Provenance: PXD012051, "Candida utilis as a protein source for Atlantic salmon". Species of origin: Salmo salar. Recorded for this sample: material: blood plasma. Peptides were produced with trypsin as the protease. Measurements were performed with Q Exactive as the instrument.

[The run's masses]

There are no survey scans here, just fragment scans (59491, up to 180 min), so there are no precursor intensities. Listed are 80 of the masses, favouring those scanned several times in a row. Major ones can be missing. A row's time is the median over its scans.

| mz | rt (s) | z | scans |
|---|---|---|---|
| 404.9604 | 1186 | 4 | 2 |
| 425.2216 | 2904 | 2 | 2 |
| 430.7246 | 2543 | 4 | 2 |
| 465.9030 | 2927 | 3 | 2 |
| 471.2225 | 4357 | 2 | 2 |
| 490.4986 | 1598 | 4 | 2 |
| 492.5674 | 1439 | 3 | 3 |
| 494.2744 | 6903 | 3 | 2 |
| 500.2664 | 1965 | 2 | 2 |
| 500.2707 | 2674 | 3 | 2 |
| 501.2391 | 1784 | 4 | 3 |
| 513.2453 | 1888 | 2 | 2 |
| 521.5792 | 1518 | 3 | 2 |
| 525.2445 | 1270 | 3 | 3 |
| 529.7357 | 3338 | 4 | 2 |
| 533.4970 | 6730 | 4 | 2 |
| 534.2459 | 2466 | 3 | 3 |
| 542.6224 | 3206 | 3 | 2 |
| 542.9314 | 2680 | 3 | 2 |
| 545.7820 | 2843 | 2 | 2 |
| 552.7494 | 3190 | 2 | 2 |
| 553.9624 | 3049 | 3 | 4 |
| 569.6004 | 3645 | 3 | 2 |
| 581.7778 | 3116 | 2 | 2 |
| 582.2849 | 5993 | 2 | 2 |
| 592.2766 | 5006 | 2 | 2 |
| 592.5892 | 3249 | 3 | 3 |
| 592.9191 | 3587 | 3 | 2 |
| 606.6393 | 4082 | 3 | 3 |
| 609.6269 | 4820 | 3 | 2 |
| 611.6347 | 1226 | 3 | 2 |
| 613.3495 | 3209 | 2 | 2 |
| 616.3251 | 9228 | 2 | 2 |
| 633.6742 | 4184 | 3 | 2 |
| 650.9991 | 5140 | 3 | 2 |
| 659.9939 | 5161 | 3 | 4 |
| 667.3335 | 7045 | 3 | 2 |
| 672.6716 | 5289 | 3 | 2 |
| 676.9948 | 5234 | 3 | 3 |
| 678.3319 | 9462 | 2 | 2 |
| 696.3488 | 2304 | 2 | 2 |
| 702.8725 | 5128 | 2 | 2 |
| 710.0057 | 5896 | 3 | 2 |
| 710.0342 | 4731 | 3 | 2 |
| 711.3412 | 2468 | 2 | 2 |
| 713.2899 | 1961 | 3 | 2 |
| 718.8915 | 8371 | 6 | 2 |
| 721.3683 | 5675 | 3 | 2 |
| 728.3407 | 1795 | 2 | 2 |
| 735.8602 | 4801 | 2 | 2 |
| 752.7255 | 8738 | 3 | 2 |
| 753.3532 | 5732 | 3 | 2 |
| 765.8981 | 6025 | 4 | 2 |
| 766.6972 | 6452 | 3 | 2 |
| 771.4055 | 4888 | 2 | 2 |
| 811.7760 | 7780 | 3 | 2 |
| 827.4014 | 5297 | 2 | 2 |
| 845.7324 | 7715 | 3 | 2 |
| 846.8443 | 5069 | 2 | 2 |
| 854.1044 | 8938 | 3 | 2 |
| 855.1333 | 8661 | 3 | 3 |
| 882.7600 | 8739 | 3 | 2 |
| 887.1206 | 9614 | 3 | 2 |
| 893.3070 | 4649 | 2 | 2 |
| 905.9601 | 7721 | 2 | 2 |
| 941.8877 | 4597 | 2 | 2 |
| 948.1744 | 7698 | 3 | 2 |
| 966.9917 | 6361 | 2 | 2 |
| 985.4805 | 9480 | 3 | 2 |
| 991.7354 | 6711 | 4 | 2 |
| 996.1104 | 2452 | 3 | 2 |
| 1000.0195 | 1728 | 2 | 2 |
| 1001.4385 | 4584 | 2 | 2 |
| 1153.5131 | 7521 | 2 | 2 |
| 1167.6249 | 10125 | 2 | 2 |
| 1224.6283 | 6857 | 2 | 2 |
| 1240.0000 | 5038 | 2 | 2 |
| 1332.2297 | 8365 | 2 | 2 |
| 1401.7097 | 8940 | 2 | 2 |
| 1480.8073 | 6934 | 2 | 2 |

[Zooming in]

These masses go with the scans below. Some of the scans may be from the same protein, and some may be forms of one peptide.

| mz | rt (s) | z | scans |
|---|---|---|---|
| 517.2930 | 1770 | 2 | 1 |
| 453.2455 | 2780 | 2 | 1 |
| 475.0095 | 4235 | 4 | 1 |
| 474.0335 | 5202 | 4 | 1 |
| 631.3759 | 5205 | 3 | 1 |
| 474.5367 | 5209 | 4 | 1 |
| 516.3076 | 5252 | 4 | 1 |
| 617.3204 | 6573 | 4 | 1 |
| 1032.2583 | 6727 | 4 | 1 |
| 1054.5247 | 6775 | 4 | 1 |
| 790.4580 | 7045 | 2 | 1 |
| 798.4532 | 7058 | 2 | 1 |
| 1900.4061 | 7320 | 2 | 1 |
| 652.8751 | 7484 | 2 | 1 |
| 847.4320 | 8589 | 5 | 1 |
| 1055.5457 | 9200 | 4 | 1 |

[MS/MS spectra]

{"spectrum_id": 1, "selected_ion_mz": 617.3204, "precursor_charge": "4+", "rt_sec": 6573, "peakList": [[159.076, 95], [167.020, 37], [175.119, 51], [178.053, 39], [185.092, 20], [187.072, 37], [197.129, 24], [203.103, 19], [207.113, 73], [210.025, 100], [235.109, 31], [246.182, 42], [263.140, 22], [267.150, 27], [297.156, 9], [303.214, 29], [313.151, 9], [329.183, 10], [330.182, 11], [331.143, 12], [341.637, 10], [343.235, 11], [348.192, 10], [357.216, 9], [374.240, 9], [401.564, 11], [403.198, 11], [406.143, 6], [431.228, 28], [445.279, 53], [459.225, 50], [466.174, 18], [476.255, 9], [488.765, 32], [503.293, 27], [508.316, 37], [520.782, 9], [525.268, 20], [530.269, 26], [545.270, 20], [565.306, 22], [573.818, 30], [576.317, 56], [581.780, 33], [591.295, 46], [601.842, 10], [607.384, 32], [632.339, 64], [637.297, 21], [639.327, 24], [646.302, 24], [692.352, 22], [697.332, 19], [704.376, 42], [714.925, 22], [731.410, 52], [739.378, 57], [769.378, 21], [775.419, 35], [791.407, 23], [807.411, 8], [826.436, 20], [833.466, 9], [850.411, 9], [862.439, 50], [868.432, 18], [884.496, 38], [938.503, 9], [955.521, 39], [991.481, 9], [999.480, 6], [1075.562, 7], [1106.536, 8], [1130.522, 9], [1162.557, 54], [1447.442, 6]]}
Peak annotations: 175.119 is y1+, 303.214 is y2+, 503.293 is y4+, 632.339 is y5+, 731.410 is y6+, 862.439 is y7+, 991.481 is y8+, 1162.557 is y11+, 581.780 is y11++, 646.302 is y12++, 329.183 is b3+, 476.255 is b4+, 637.297 is y12-H2O++, 459.225 is b4-NH3+, 330.182 is internal SIF-H2O, 348.192 is internal SIF
Candidate: QSIFISVSVLTEGGGEMVEAEKR
How sure: confident, 99%
Other contenders: none close
From: Complement C3 (LOC106595495, A0A1S3QRL5)

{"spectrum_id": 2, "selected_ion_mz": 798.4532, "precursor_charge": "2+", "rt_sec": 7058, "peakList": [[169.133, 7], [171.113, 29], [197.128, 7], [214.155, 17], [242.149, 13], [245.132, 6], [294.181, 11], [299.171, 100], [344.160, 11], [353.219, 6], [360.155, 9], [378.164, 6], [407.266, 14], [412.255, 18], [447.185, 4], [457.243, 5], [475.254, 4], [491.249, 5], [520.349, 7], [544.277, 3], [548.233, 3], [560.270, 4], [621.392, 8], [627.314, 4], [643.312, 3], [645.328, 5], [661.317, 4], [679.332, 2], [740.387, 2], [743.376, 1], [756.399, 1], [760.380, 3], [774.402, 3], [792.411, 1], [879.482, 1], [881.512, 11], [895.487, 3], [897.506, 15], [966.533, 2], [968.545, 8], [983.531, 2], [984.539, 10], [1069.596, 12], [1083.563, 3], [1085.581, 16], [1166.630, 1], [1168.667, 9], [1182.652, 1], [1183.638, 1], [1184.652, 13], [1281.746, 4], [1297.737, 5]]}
Peak annotations: 294.181 is y2+, 407.266 is y3+, 520.349 is y4+, 621.392 is y5+, 897.506 is y7+, 984.539 is y8+, 1085.581 is y9+, 1184.652 is y10+, 1297.737 is y11+, 171.113 is b2+, 299.171 is b3+, 412.255 is b4+, 966.533 is y8-H2O+, 214.155 is internal IQ-CO, 242.149 is internal IQ, 360.155 is internal P(+15.99)YT-H2O, 378.164 is internal P(+15.99)YT, 491.249 is internal P(+15.99)YTI
Candidate: GIQIVTSP(+15.99)YTILFK
How sure: leaning, 75%
Other contenders: none close
From: Complement C3 (LOC106595495, A0A1S3QRL5), if the peptide is right

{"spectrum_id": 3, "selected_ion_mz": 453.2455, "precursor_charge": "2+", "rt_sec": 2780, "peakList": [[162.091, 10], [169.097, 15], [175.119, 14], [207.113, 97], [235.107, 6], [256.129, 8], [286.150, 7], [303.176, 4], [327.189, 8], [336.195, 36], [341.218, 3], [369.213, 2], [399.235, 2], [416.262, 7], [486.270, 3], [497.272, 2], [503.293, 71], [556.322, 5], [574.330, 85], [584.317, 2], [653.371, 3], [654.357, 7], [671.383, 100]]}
Peak annotations: 175.119 is y1+, 303.176 is y2+, 416.262 is y3+, 503.293 is y4+, 574.330 is y5+, 671.383 is y6+, 336.195 is y6++, 235.107 is b2+, 286.150 is y2-NH3+, 399.235 is y3-NH3+, 486.270 is y4-NH3+, 556.322 is y5-H2O+, 653.371 is y6-H2O+, 654.357 is y6-NH3+, 327.189 is y6-H2O++, 207.113 is a2+, 169.097 is internal PA, 256.129 is internal PAS, 369.213 is internal PASL, 497.272 is internal PASLQ
Candidate: SFPASLQR
How sure: confident, 99%
Other contenders: none close
From: Complement C3 (LOC106595495, A0A1S3QRL5)

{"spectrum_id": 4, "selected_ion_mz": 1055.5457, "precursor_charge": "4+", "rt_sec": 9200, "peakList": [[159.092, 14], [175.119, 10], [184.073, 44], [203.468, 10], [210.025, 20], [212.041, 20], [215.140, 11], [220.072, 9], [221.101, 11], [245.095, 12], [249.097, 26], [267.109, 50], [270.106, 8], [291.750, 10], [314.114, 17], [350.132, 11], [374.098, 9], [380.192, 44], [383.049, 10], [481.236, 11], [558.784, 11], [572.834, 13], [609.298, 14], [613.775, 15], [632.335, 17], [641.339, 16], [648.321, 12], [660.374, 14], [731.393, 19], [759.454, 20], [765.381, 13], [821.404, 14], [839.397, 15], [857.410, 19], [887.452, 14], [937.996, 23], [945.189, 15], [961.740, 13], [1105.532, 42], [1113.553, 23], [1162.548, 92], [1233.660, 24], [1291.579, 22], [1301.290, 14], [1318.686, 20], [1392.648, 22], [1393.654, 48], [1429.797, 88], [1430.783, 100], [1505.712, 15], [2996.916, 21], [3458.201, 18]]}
Peak annotations: 175.119 is y1+, 632.335 is y5+, 731.393 is y6+, 1105.532 is y10+, 1162.548 is y11+, 1291.579 is y12+, 1392.648 is y13+, 1505.712 is y14+, 267.109 is b2+, 380.192 is b3+, 481.236 is b4+, 609.298 is b5+, 857.410 is b7+, 648.321 is b11++, 887.452 is y17-NH3++, 249.097 is b2-H2O+, 839.397 is b7-H2O+, 1393.654 is b12-NH3+, 215.140 is internal IT
Candidate: EHITQTFPNINDLVKQSIFISVSVLTEGGGEMVEAEKR at M+3
How sure: leaning, 75%
Other contenders: EHITQTFPNIN(+0.98)DLVKQSIFISVSVLTEGGGEMVEAEKR at M+2, doubtful, 5%; EHITQTFPN(+0.98)INDLVKQSIFISVSVLTEGGGEMVEAEKR at M+2, doubtful, 5%; EHITQTFPNINDLVKQ(+0.98)SIFISVSVLTEGGGEMVEAEKR at M+2, doubtful, 5%
Either deamidation, or the instrument picked a heavier isotope.
From: Complement C3 (LOC106595495, A0A1S3QRL5)

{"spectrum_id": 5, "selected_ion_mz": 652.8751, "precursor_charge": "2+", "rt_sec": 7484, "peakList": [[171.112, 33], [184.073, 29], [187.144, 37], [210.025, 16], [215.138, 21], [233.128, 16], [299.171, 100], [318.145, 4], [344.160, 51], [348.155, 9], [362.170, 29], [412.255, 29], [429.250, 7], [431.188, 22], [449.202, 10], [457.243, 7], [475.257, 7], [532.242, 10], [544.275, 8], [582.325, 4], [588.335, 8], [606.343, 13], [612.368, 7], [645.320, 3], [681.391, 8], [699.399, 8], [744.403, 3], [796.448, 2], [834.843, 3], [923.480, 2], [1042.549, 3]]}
Peak annotations: 606.343 is y5+, 171.112 is b2+, 299.171 is b3+, 412.255 is b4+, 612.368 is b6+, 699.399 is b7+, 796.448 is b8+, 588.335 is y5-H2O+, 681.391 is b7-H2O+, 1042.549 is b10-H2O+, 187.144 is internal TI-CO, 215.138 is internal TI, 344.160 is internal PYT-H2O, 348.155 is internal SPY, 362.170 is internal PYT, 449.202 is internal TSPY
Candidate: GIQIVTSPYTIL
How sure: confident, 99%
Other contenders: none close
From: Complement C3 (LOC106595495, A0A1S3QRL5)

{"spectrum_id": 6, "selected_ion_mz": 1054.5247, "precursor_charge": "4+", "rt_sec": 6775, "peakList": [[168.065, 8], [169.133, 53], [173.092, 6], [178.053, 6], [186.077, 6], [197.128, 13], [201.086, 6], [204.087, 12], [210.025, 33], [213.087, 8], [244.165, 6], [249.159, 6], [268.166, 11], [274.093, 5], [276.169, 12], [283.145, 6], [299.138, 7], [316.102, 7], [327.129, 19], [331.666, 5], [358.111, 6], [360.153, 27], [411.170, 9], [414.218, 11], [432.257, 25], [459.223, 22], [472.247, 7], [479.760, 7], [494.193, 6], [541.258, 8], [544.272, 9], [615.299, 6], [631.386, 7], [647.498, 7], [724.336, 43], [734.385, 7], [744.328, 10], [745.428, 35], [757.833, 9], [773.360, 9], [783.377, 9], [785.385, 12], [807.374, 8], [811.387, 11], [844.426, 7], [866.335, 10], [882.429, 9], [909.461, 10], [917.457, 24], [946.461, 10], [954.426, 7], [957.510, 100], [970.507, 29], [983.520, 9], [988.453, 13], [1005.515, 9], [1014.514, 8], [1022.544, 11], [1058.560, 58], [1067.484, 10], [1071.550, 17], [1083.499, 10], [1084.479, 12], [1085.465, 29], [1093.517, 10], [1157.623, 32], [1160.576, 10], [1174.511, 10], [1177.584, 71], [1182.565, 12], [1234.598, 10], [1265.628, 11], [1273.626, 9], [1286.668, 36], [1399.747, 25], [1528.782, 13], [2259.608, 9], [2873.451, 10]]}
Peak annotations: 276.169 is y2+, 432.257 is y4+, 631.386 is y6+, 745.428 is y7+, 957.510 is y9+, 1058.560 is y10+, 1157.623 is y11+, 1286.668 is y12+, 1399.747 is y13+, 1528.782 is y14+, 970.507 is y19++, 1071.550 is y21++, 1177.584 is y23++, 785.385 is y23+++, 1234.598 is y24++, 724.336 is b6+, 1083.499 is b9+, 1182.565 is b10+, 1005.515 is y20-NH3++, 283.145 is a2+, 213.087 is internal PD, 327.129 is internal NPD, 360.153 is internal PFD, 414.218 is internal KPGM, 459.223 is internal PFDV, 541.258 is internal PASGVE
Candidate: YFKPGMPFDVSVYITNPDN(+0.98)SPASGVEIEVTPDNAKGVTR at M+2
How sure: leaning, 75%
Other contenders: YFKPGMPFDVSVYITNPDNSPASGVEIEVTPDNAKGVTR at M+3, doubtful, 15%
Either deamidation, or the instrument picked a heavier isotope.
From: Complement C3 (LOC106595495, A0A1S3QRL5)

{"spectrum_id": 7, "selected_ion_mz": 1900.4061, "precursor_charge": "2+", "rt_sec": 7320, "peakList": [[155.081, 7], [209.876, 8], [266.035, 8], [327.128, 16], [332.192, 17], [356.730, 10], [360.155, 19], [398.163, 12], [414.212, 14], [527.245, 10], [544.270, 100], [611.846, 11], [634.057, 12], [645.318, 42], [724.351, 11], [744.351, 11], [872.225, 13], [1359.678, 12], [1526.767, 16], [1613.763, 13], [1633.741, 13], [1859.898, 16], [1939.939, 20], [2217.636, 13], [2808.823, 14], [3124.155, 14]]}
Peak annotations: 332.192 is y3+, 544.270 is y5+, 645.318 is y6+, 1526.767 is y15+, 724.351 is b6+, 1859.898 is b16+, 527.245 is y5-NH3+, 155.081 is internal PG, 327.128 is internal NPD, 360.155 is internal PFD, 398.163 is internal PDNA, 414.212 is internal KPGM
Candidate: YFKPGMPFDVSVYITNPDNSPASGVEIEVTPDNAK at M+1
How sure: tentative, 45%
Other contenders: YFKPGMPFDVSVYITNPDN(+0.98)SPASGVEIEVTPDNAK, doubtful, 10%
Either deamidation, or the instrument picked a heavier isotope.
From: Complement C3 (LOC106595495, A0A1S3QRL5), if the peptide is right

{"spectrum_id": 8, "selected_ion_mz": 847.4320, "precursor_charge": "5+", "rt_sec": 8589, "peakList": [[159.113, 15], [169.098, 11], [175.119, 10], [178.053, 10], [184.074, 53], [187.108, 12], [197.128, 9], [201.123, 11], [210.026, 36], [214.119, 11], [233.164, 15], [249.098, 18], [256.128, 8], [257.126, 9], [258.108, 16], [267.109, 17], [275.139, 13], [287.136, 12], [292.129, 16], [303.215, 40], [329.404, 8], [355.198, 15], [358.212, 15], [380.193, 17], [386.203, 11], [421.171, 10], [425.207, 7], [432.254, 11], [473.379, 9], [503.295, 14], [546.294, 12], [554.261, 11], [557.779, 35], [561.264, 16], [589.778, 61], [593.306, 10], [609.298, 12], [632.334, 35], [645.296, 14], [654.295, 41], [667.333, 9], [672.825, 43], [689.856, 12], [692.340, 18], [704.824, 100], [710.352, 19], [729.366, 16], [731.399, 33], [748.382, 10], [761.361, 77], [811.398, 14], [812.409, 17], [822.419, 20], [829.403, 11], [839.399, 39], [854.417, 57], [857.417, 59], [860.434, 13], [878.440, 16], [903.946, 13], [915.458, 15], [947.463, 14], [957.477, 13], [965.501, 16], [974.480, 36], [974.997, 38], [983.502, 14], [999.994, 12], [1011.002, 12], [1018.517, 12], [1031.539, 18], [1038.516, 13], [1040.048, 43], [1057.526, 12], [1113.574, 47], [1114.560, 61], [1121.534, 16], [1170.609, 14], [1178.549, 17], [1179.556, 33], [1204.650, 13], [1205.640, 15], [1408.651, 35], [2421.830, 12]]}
Peak annotations: 175.119 is y1+, 303.215 is y2+, 432.254 is y3+, 503.295 is y4+, 632.334 is y5+, 731.399 is y6+, 878.440 is y7+, 1121.534 is y10+, 561.264 is y10++, 1178.549 is y11+, 589.778 is y11++, 654.295 is y12++, 1408.651 is y13+, 704.824 is y13++, 761.361 is y14++, 854.417 is y16++, 903.946 is y17++, 947.463 is y18++, 267.109 is b2+, 380.193 is b3+, 609.298 is b5+, 710.352 is b6+, 857.417 is b7+, 983.502 is b17++, 1040.048 is b18++, 1113.574 is b19++, 860.434 is y7-H2O+, 1057.526 is y10-CH4SO+, 557.779 is y11-CH4SO++, 645.296 is y12-H2O++, 672.825 is y13-CH4SO++, 729.366 is y14-CH4SO++, 822.419 is y16-CH4SO++, 249.098 is b2-H2O+, 692.340 is b6-H2O+, 839.399 is b7-H2O+, 974.997 is b17-NH3++, 1031.539 is b18-NH3++, 1204.650 is b21-H2O++, 159.113 is internal SV-CO, 169.098 is internal SV-H2O, 187.108 is internal SV, 201.123 is internal SI, 554.261 is internal PNIND, 1179.556 is y11+ isotope
Candidate: EHITQTFPNINDLVKQSIFISVSVLTEGGGEM(+15.99)VEAEKR at M+1
How sure: fairly confident, 90%
Other contenders: none close
From: Complement C3 (LOC106595495, A0A1S3QRL5)

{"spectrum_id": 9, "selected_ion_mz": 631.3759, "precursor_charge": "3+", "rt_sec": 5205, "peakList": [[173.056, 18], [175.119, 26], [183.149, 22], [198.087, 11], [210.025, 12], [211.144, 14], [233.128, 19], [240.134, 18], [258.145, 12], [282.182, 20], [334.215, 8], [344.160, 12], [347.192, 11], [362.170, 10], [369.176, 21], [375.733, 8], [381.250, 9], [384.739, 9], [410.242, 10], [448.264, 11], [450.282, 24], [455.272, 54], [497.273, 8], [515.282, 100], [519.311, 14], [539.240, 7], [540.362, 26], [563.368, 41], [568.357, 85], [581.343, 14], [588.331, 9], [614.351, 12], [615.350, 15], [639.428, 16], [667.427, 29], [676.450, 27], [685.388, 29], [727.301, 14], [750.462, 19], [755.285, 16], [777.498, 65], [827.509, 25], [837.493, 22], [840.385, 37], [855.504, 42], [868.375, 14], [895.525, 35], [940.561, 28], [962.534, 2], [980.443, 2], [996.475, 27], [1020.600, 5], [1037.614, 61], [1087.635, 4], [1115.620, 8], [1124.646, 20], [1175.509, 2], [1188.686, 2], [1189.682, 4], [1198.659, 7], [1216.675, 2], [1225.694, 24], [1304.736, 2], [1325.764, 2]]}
Peak annotations: 175.119 is y1+, 450.282 is y3+, 563.368 is y4+, 676.450 is y5+, 777.498 is y6+, 940.561 is y7+, 1037.614 is y8+, 519.311 is y8++, 1124.646 is y9+, 1225.694 is y10+, 455.272 is b4+, 568.357 is b5+, 667.427 is b6+, 334.215 is b6++, 384.739 is b7++, 855.504 is b8+, 1115.620 is b10+, 1216.675 is b11+, 750.462 is b7-H2O+, 375.733 is b7-H2O++, 837.493 is b8-H2O+, 1198.659 is b11-H2O+, 540.362 is a5+, 639.428 is a6+, 827.509 is a8+, 344.160 is internal PYT-H2O, 362.170 is internal PYT
Candidate: RGIQIVTSPYTILFKR
How sure: confident, 99%
Other contenders: none close
From: Complement C3 (LOC106595495, A0A1S3QRL5)

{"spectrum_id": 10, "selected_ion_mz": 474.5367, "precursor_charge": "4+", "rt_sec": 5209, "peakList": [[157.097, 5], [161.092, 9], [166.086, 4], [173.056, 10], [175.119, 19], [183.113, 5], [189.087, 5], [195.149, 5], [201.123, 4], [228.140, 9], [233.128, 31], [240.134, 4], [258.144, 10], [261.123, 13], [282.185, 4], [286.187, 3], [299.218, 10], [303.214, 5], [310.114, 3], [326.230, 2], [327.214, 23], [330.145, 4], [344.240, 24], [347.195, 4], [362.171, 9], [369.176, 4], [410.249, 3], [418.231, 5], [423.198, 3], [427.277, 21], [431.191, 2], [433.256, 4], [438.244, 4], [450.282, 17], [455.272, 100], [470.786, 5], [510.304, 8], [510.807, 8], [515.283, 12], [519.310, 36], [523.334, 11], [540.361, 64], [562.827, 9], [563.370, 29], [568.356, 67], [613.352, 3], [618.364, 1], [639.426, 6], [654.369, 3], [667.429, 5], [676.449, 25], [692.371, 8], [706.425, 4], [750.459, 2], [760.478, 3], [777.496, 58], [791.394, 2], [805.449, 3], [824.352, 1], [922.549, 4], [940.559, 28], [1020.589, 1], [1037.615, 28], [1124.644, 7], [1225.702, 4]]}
Peak annotations: 175.119 is y1+, 303.214 is y2+, 450.282 is y3+, 563.370 is y4+, 282.185 is y4++, 676.449 is y5+, 777.496 is y6+, 940.559 is y7+, 470.786 is y7++, 1037.615 is y8+, 519.310 is y8++, 1124.644 is y9+, 562.827 is y9++, 1225.702 is y10+, 613.352 is y10++, 327.214 is b3+, 455.272 is b4+, 228.140 is b4++, 568.356 is b5+, 667.429 is b6+, 286.187 is y2-NH3+, 433.256 is y3-NH3+, 760.478 is y6-NH3+, 922.549 is y7-H2O+, 1020.589 is y8-NH3+, 510.304 is y8-H2O++, 654.369 is y11-NH3++, 438.244 is b4-NH3+, 750.459 is b7-H2O+, 299.218 is a3+, 427.277 is a4+, 540.361 is a5+, 639.426 is a6+, 161.092 is internal TS-CO, 183.113 is internal VT-H2O, 189.087 is internal TS, 201.123 is internal VT, 233.128 is internal PY-CO, 261.123 is internal PY, 362.171 is internal PYT, 510.807 is y8-H2O++ isotope
Candidate: RGIQIVTSPYTILFKR at M+3
How sure: confident, 99%
Other contenders: none close
From: Complement C3 (LOC106595495, A0A1S3QRL5)

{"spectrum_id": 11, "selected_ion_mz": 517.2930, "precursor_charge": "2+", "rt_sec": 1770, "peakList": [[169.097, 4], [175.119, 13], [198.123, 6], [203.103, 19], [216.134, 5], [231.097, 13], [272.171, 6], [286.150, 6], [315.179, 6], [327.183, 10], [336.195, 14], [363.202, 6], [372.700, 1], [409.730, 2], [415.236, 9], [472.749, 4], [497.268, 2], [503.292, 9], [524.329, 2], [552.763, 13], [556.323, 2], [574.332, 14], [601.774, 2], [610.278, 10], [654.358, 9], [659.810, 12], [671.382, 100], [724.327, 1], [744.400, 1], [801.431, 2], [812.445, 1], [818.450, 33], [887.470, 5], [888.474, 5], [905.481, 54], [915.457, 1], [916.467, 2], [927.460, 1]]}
Relative to scan 3, the neutral mass is about 128.10 Da heavier. Recurring here: scan 3's y1+, y4+, y5+, y6+ and y6++. Shifted by that mass: scan 3's b2+ to 363.202 (b3+ here).
Peak annotations: 175.119 is y1+, 503.292 is y4+, 574.332 is y5+, 671.382 is y6+, 336.195 is y6++, 818.450 is y7+, 409.730 is y7++, 905.481 is y8+, 216.134 is b2+, 363.202 is b3+, 286.150 is y2-NH3+, 556.323 is y5-H2O+, 654.358 is y6-NH3+, 801.431 is y7-NH3+, 887.470 is y8-H2O+, 198.123 is b2-H2O+, 169.097 is internal PA, 497.268 is internal PASLQ, 888.474 is y8-H2O+ isotope
Candidate: KSFPASLQR
How sure: confident, 99%
Other contenders: none close
From: Complement C3 (LOC106595495, A0A1S3QRL5)

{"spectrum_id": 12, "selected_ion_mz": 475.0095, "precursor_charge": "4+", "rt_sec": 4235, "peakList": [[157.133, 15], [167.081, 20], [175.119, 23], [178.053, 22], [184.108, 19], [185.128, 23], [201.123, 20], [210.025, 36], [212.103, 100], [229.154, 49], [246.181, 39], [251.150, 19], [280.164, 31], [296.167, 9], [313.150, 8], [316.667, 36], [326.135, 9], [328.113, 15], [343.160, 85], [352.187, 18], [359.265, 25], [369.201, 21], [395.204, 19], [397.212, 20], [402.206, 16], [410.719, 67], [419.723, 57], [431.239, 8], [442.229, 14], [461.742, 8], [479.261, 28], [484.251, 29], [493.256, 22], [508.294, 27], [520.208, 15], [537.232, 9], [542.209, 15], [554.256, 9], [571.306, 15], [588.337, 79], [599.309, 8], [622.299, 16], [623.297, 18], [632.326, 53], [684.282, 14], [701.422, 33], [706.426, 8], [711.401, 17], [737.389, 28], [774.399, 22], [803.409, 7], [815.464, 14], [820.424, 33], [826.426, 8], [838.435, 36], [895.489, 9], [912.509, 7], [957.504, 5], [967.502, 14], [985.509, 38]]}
Peak annotations: 246.181 is y2+, 359.265 is y3+, 588.337 is y5+, 701.422 is y6+, 815.464 is y7+, 912.509 is y8+, 395.204 is b3+, 508.294 is b4+, 737.389 is b6+, 369.201 is b6++, 838.435 is b7+, 419.723 is b7++, 985.509 is b8+, 493.256 is b8++, 826.426 is b14++, 229.154 is y2-NH3+, 571.306 is y5-NH3+, 895.489 is y8-NH3+, 296.167 is b5-H2O++, 820.424 is b7-H2O+, 410.719 is b7-H2O++, 967.502 is b8-H2O+, 484.251 is b8-H2O++, 184.108 is internal PN-CO, 212.103 is internal PN, 251.150 is internal HI, 343.160 is internal IND, 442.229 is internal NDLV, 554.256 is internal PNIND
Candidate: KEHITQTFPNINDLVK
How sure: confident, 99%
Other contenders: none close
From: Complement C3 (LOC106595495, A0A1S3QRL5)

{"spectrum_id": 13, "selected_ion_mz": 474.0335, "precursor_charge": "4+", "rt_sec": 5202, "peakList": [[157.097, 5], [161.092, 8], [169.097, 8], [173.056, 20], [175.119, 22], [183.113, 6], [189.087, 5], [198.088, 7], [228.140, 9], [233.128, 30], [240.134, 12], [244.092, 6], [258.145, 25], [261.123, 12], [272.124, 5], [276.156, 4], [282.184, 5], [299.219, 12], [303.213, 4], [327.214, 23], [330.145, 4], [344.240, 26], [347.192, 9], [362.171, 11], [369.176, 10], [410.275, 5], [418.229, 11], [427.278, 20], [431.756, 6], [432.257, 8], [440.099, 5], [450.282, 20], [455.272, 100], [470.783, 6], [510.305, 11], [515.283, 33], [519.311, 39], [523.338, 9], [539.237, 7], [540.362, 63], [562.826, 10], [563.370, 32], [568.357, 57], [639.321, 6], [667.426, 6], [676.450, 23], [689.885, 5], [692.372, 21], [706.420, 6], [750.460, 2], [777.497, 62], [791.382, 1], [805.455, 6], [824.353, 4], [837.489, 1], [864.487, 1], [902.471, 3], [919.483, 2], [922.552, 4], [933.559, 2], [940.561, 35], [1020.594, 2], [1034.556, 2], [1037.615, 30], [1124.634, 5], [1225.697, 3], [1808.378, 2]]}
Peak annotations: 175.119 is y1+, 303.213 is y2+, 450.282 is y3+, 563.370 is y4+, 282.184 is y4++, 676.450 is y5+, 777.497 is y6+, 940.561 is y7+, 470.783 is y7++, 1037.615 is y8+, 519.311 is y8++, 562.826 is y9++, 1225.697 is y10+, 327.214 is b3+, 455.272 is b4+, 228.140 is b4++, 568.357 is b5+, 667.426 is b6+, 922.552 is y7-H2O+, 1020.594 is y8-NH3+, 510.305 is y8-H2O++, 750.460 is b7-H2O+, 837.489 is b8-H2O+, 299.219 is a3+, 427.278 is a4+, 540.362 is a5+, 161.092 is internal TS-CO, 189.087 is internal TS, 233.128 is internal PY-CO, 261.123 is internal PY, 362.171 is internal PYT
Candidate: RGIQIVTSPYTILFKR at M+1
How sure: confident, 99%
Other contenders: none close
From: Complement C3 (LOC106595495, A0A1S3QRL5)

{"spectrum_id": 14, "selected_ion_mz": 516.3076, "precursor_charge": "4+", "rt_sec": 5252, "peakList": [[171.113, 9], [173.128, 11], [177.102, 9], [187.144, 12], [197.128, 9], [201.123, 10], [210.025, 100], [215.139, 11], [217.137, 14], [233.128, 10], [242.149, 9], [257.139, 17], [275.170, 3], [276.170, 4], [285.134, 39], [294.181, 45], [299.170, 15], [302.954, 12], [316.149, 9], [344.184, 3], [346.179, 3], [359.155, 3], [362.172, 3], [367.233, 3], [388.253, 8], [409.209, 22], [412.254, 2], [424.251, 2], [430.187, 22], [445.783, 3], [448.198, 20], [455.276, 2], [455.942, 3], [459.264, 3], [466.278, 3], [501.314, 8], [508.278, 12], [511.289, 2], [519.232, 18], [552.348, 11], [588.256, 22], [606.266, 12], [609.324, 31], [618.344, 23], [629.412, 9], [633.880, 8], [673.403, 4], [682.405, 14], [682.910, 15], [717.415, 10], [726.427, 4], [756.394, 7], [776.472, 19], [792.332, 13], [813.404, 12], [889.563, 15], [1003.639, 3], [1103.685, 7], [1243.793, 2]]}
Relative to scan 5, this peptide measures about 757.47 Da heavier. Recurring here: scan 5's b2+, b3+ and b4+.
Peak annotations: 501.314 is y4+, 629.412 is y5+, 776.472 is y6+, 889.563 is y7+, 1103.685 is y9+, 552.348 is y9++, 633.880 is y10++, 682.405 is y11++, 455.276 is y11+++, 171.113 is b2+, 299.170 is b3+, 412.254 is b4+, 673.403 is y11-H2O++, 717.415 is y12-NH3++, 682.910 is y11++ isotope
Candidate: GIQIVTSPYTILFKRTPK
How sure: confident, 99%
Other contenders: none close
From: Complement C3 (LOC106595495, A0A1S3QRL5)
Probably co-isolated: HFYASEGFTVDFK, charge 3, m/z 516.58; its peaks: 285.134 is b2+, 294.181 is y2+, 409.209 is y3+, 448.198 is b3+, 508.278 is y4+, 519.232 is b4+, 606.266 is b5+, 609.324 is y5+, 756.394 is y6+, 792.332 is b7+

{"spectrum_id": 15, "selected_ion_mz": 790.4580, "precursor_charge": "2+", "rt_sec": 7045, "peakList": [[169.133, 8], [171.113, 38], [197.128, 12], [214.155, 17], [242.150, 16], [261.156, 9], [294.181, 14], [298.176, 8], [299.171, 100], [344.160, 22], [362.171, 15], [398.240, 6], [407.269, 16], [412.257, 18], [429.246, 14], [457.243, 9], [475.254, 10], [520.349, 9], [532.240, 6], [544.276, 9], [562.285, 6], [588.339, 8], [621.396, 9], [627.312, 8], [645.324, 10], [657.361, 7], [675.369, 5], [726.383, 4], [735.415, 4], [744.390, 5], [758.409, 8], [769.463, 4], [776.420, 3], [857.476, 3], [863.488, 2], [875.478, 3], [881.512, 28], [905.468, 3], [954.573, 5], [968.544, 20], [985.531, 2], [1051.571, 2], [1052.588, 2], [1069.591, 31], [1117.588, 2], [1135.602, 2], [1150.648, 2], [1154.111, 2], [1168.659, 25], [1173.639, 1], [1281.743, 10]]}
Against scan 5, this peptide measures about 275.17 Da heavier. The peaks in common include that scan's b2+, b3+ and b4+. Moved by the same mass: that scan's y5+ to 881.512 (y7+ here).
Peak annotations: 294.181 is y2+, 407.269 is y3+, 520.349 is y4+, 621.396 is y5+, 881.512 is y7+, 968.544 is y8+, 1069.591 is y9+, 1168.659 is y10+, 1281.743 is y11+, 171.113 is b2+, 299.171 is b3+, 412.257 is b4+, 1051.571 is y9-H2O+, 1150.648 is y10-H2O+, 214.155 is internal IQ-CO, 242.150 is internal IQ, 344.160 is internal PYT-H2O, 362.171 is internal PYT, 475.254 is internal PYTI, 588.339 is internal PYTIL
Candidate: GIQIVTSPYTILFK
How sure: confident, 99%
Other contenders: none close
From: Complement C3 (LOC106595495, A0A1S3QRL5)

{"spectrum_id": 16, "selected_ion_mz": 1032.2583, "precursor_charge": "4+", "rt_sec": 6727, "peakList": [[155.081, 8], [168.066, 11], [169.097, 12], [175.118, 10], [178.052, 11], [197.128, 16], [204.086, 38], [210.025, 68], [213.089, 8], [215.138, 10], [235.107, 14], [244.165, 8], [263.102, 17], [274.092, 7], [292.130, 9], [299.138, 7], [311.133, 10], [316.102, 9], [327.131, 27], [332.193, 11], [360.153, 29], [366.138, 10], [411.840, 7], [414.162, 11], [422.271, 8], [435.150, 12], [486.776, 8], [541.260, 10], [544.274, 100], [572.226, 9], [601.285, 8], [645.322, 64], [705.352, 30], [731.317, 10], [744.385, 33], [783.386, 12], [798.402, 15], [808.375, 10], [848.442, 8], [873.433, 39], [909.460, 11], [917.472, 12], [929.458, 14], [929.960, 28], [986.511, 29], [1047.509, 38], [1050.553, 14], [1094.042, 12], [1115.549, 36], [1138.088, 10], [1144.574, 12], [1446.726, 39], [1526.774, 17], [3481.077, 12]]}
Peak annotations: 332.193 is y3+, 544.274 is y5+, 645.322 is y6+, 744.385 is y7+, 873.433 is y8+, 986.511 is y9+, 1115.549 is y10+, 1526.774 is y15+, 1050.553 is b9+, 705.352 is b12++, 798.402 is b14++, 929.458 is b16++, 1094.042 is b19++, 1047.509 is b29+++, 155.081 is internal PG, 169.097 is internal PA, 197.128 is internal IT-H2O, 213.089 is internal N(+0.98)P, 215.138 is internal IT, 235.107 is internal FD-CO, 263.102 is internal FD, 299.138 is internal NSP, 327.131 is internal PDN, 360.153 is internal PFD, 414.162 is internal PDNS, 541.260 is internal PASGVE, 929.960 is b16++ isotope
Candidate: TPKYFKPGMPFDVSVYITN(+0.98)PDNSPASGVEIEVTPDNAK
How sure: tentative, 60%
Other contenders: TPKYFKPGMPFDVSVYITNPDNSPASGVEIEVTPDNAK at M+1, doubtful, 20%
Either deamidation, or the instrument picked a heavier isotope.
From: Complement C3 (LOC106595495, A0A1S3QRL5)

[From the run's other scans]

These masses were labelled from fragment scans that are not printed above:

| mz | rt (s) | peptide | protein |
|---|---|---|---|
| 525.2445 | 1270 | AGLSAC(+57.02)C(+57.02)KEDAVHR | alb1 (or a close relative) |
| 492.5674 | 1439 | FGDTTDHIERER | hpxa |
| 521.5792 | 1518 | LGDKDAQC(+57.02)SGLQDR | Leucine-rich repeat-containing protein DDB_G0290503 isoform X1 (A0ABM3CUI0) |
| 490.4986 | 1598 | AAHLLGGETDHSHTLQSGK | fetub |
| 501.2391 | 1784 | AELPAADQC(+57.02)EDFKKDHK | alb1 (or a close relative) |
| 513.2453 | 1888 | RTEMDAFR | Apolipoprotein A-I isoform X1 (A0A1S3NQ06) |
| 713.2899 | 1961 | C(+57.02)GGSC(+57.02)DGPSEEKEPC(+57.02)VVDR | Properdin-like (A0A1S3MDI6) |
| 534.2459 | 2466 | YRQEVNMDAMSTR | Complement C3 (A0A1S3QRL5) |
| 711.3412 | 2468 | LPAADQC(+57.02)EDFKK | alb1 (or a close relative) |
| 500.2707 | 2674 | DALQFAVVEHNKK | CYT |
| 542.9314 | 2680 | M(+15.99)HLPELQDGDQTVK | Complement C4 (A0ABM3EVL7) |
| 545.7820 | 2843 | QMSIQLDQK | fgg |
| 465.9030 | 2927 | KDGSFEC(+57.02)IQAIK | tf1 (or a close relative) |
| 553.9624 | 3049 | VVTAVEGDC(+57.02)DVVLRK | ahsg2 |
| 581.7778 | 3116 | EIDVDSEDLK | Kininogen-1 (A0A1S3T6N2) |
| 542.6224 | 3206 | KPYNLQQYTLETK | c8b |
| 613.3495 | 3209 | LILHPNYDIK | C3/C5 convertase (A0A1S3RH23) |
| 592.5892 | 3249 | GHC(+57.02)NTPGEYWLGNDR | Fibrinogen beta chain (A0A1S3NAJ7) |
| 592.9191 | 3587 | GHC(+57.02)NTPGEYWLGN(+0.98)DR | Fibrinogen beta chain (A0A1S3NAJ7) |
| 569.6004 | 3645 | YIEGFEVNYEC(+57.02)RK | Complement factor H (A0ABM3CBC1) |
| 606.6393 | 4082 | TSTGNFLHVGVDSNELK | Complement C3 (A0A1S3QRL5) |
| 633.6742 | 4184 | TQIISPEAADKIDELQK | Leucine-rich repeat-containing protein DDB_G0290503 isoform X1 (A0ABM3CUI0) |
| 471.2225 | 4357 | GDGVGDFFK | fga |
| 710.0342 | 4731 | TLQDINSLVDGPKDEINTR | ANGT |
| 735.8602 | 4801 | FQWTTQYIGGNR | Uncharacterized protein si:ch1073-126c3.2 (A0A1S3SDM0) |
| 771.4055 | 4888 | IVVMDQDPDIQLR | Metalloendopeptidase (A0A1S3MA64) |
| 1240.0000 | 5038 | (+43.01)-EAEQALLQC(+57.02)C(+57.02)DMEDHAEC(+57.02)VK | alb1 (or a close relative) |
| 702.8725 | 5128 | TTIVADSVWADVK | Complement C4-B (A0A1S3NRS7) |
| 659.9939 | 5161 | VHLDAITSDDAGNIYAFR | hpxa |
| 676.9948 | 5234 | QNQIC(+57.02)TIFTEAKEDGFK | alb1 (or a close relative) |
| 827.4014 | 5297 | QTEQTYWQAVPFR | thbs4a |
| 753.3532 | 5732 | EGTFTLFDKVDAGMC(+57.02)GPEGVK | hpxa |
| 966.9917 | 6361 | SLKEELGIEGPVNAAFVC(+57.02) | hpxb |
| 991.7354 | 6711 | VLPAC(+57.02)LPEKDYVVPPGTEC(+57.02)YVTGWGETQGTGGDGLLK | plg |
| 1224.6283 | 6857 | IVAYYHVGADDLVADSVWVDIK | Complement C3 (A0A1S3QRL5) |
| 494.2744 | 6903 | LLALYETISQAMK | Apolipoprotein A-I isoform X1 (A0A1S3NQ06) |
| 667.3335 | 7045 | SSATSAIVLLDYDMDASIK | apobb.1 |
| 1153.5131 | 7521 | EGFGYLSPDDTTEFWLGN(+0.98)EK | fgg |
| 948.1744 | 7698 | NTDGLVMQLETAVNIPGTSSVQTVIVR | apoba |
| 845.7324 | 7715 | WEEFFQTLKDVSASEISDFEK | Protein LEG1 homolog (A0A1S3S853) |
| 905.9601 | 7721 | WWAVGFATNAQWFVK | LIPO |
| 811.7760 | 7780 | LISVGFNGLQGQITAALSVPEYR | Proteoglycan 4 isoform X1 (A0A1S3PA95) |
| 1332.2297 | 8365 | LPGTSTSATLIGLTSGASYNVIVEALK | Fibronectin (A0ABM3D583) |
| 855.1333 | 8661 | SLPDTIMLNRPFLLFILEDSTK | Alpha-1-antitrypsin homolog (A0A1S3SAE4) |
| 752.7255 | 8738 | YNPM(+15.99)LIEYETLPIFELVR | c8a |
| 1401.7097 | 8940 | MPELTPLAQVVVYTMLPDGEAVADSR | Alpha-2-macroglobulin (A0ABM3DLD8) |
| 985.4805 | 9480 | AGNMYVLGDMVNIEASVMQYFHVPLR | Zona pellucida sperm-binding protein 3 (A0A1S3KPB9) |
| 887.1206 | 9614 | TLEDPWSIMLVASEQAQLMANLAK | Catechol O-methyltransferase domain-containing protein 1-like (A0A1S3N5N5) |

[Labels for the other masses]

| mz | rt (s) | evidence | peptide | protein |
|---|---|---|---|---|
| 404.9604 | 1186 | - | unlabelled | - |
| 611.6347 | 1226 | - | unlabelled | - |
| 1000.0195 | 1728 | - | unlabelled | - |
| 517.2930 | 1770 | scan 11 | KSFPASLQR | Complement C3 (A0A1S3QRL5) |
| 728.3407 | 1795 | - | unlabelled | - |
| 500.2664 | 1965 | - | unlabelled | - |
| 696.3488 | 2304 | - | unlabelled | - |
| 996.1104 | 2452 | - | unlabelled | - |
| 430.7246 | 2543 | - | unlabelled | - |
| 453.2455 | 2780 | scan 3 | SFPASLQR | Complement C3 (A0A1S3QRL5) |
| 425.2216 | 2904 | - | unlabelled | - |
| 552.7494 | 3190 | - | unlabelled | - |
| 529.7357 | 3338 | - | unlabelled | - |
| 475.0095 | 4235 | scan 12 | KEHITQTFPNINDLVK | Complement C3 (A0A1S3QRL5) |
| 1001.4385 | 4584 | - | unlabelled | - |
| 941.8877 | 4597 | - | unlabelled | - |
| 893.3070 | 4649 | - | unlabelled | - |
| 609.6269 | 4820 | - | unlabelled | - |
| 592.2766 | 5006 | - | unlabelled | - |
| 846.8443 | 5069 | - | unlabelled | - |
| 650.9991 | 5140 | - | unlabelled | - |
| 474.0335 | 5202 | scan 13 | RGIQIVTSPYTILFKR at M+1 | Complement C3 (A0A1S3QRL5) |
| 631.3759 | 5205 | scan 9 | RGIQIVTSPYTILFKR | Complement C3 (A0A1S3QRL5) |
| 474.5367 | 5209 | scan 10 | RGIQIVTSPYTILFKR at M+3 | Complement C3 (A0A1S3QRL5) |
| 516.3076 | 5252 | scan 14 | GIQIVTSPYTILFKRTPK | Complement C3 (A0A1S3QRL5) |
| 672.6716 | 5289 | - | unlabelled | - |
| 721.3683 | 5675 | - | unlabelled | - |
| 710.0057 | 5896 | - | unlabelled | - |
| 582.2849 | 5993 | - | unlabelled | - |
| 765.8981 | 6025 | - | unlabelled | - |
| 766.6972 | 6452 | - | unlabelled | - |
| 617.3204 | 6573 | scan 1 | QSIFISVSVLTEGGGEMVEAEKR | Complement C3 (A0A1S3QRL5) |
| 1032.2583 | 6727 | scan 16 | TPKYFKPGMPFDVSVYITN(+0.98)PDNSPASGVEIEVTPDNAK (uncertain) | Complement C3 (A0A1S3QRL5) |
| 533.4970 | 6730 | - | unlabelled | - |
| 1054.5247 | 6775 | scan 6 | YFKPGMPFDVSVYITNPDN(+0.98)SPASGVEIEVTPDNAKGVTR at M+2 (uncertain) | Complement C3 (A0A1S3QRL5) |
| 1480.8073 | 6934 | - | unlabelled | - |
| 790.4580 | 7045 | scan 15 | GIQIVTSPYTILFK | Complement C3 (A0A1S3QRL5) |
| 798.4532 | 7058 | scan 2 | GIQIVTSP(+15.99)YTILFK (uncertain) | Complement C3 (A0A1S3QRL5), if the peptide is right |
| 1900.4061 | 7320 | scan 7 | YFKPGMPFDVSVYITNPDNSPASGVEIEVTPDNAK at M+1 (only a guess) | Complement C3 (A0A1S3QRL5), if the peptide is right |
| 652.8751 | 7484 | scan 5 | GIQIVTSPYTIL | Complement C3 (A0A1S3QRL5) |
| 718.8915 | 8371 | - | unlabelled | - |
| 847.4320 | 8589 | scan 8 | EHITQTFPNINDLVKQSIFISVSVLTEGGGEM(+15.99)VEAEKR at M+1 | Complement C3 (A0A1S3QRL5) |
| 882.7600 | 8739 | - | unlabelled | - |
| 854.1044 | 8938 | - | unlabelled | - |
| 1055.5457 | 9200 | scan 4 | EHITQTFPNINDLVKQSIFISVSVLTEGGGEMVEAEKR at M+3 (uncertain) | Complement C3 (A0A1S3QRL5) |
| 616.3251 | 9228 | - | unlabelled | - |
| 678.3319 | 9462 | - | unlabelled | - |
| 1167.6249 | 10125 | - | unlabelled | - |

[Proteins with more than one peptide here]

- Scans 1, 3, 4, 5, 6, 8, 9, 10, 11, 12, 13, 14, 15 and 16: 11 peptides of Complement C3 (LOC106595495, A0A1S3QRL5). These scans cover residues 297-305 and 319-414 of its 1664 residues. Scans 2 and 7 may belong here too.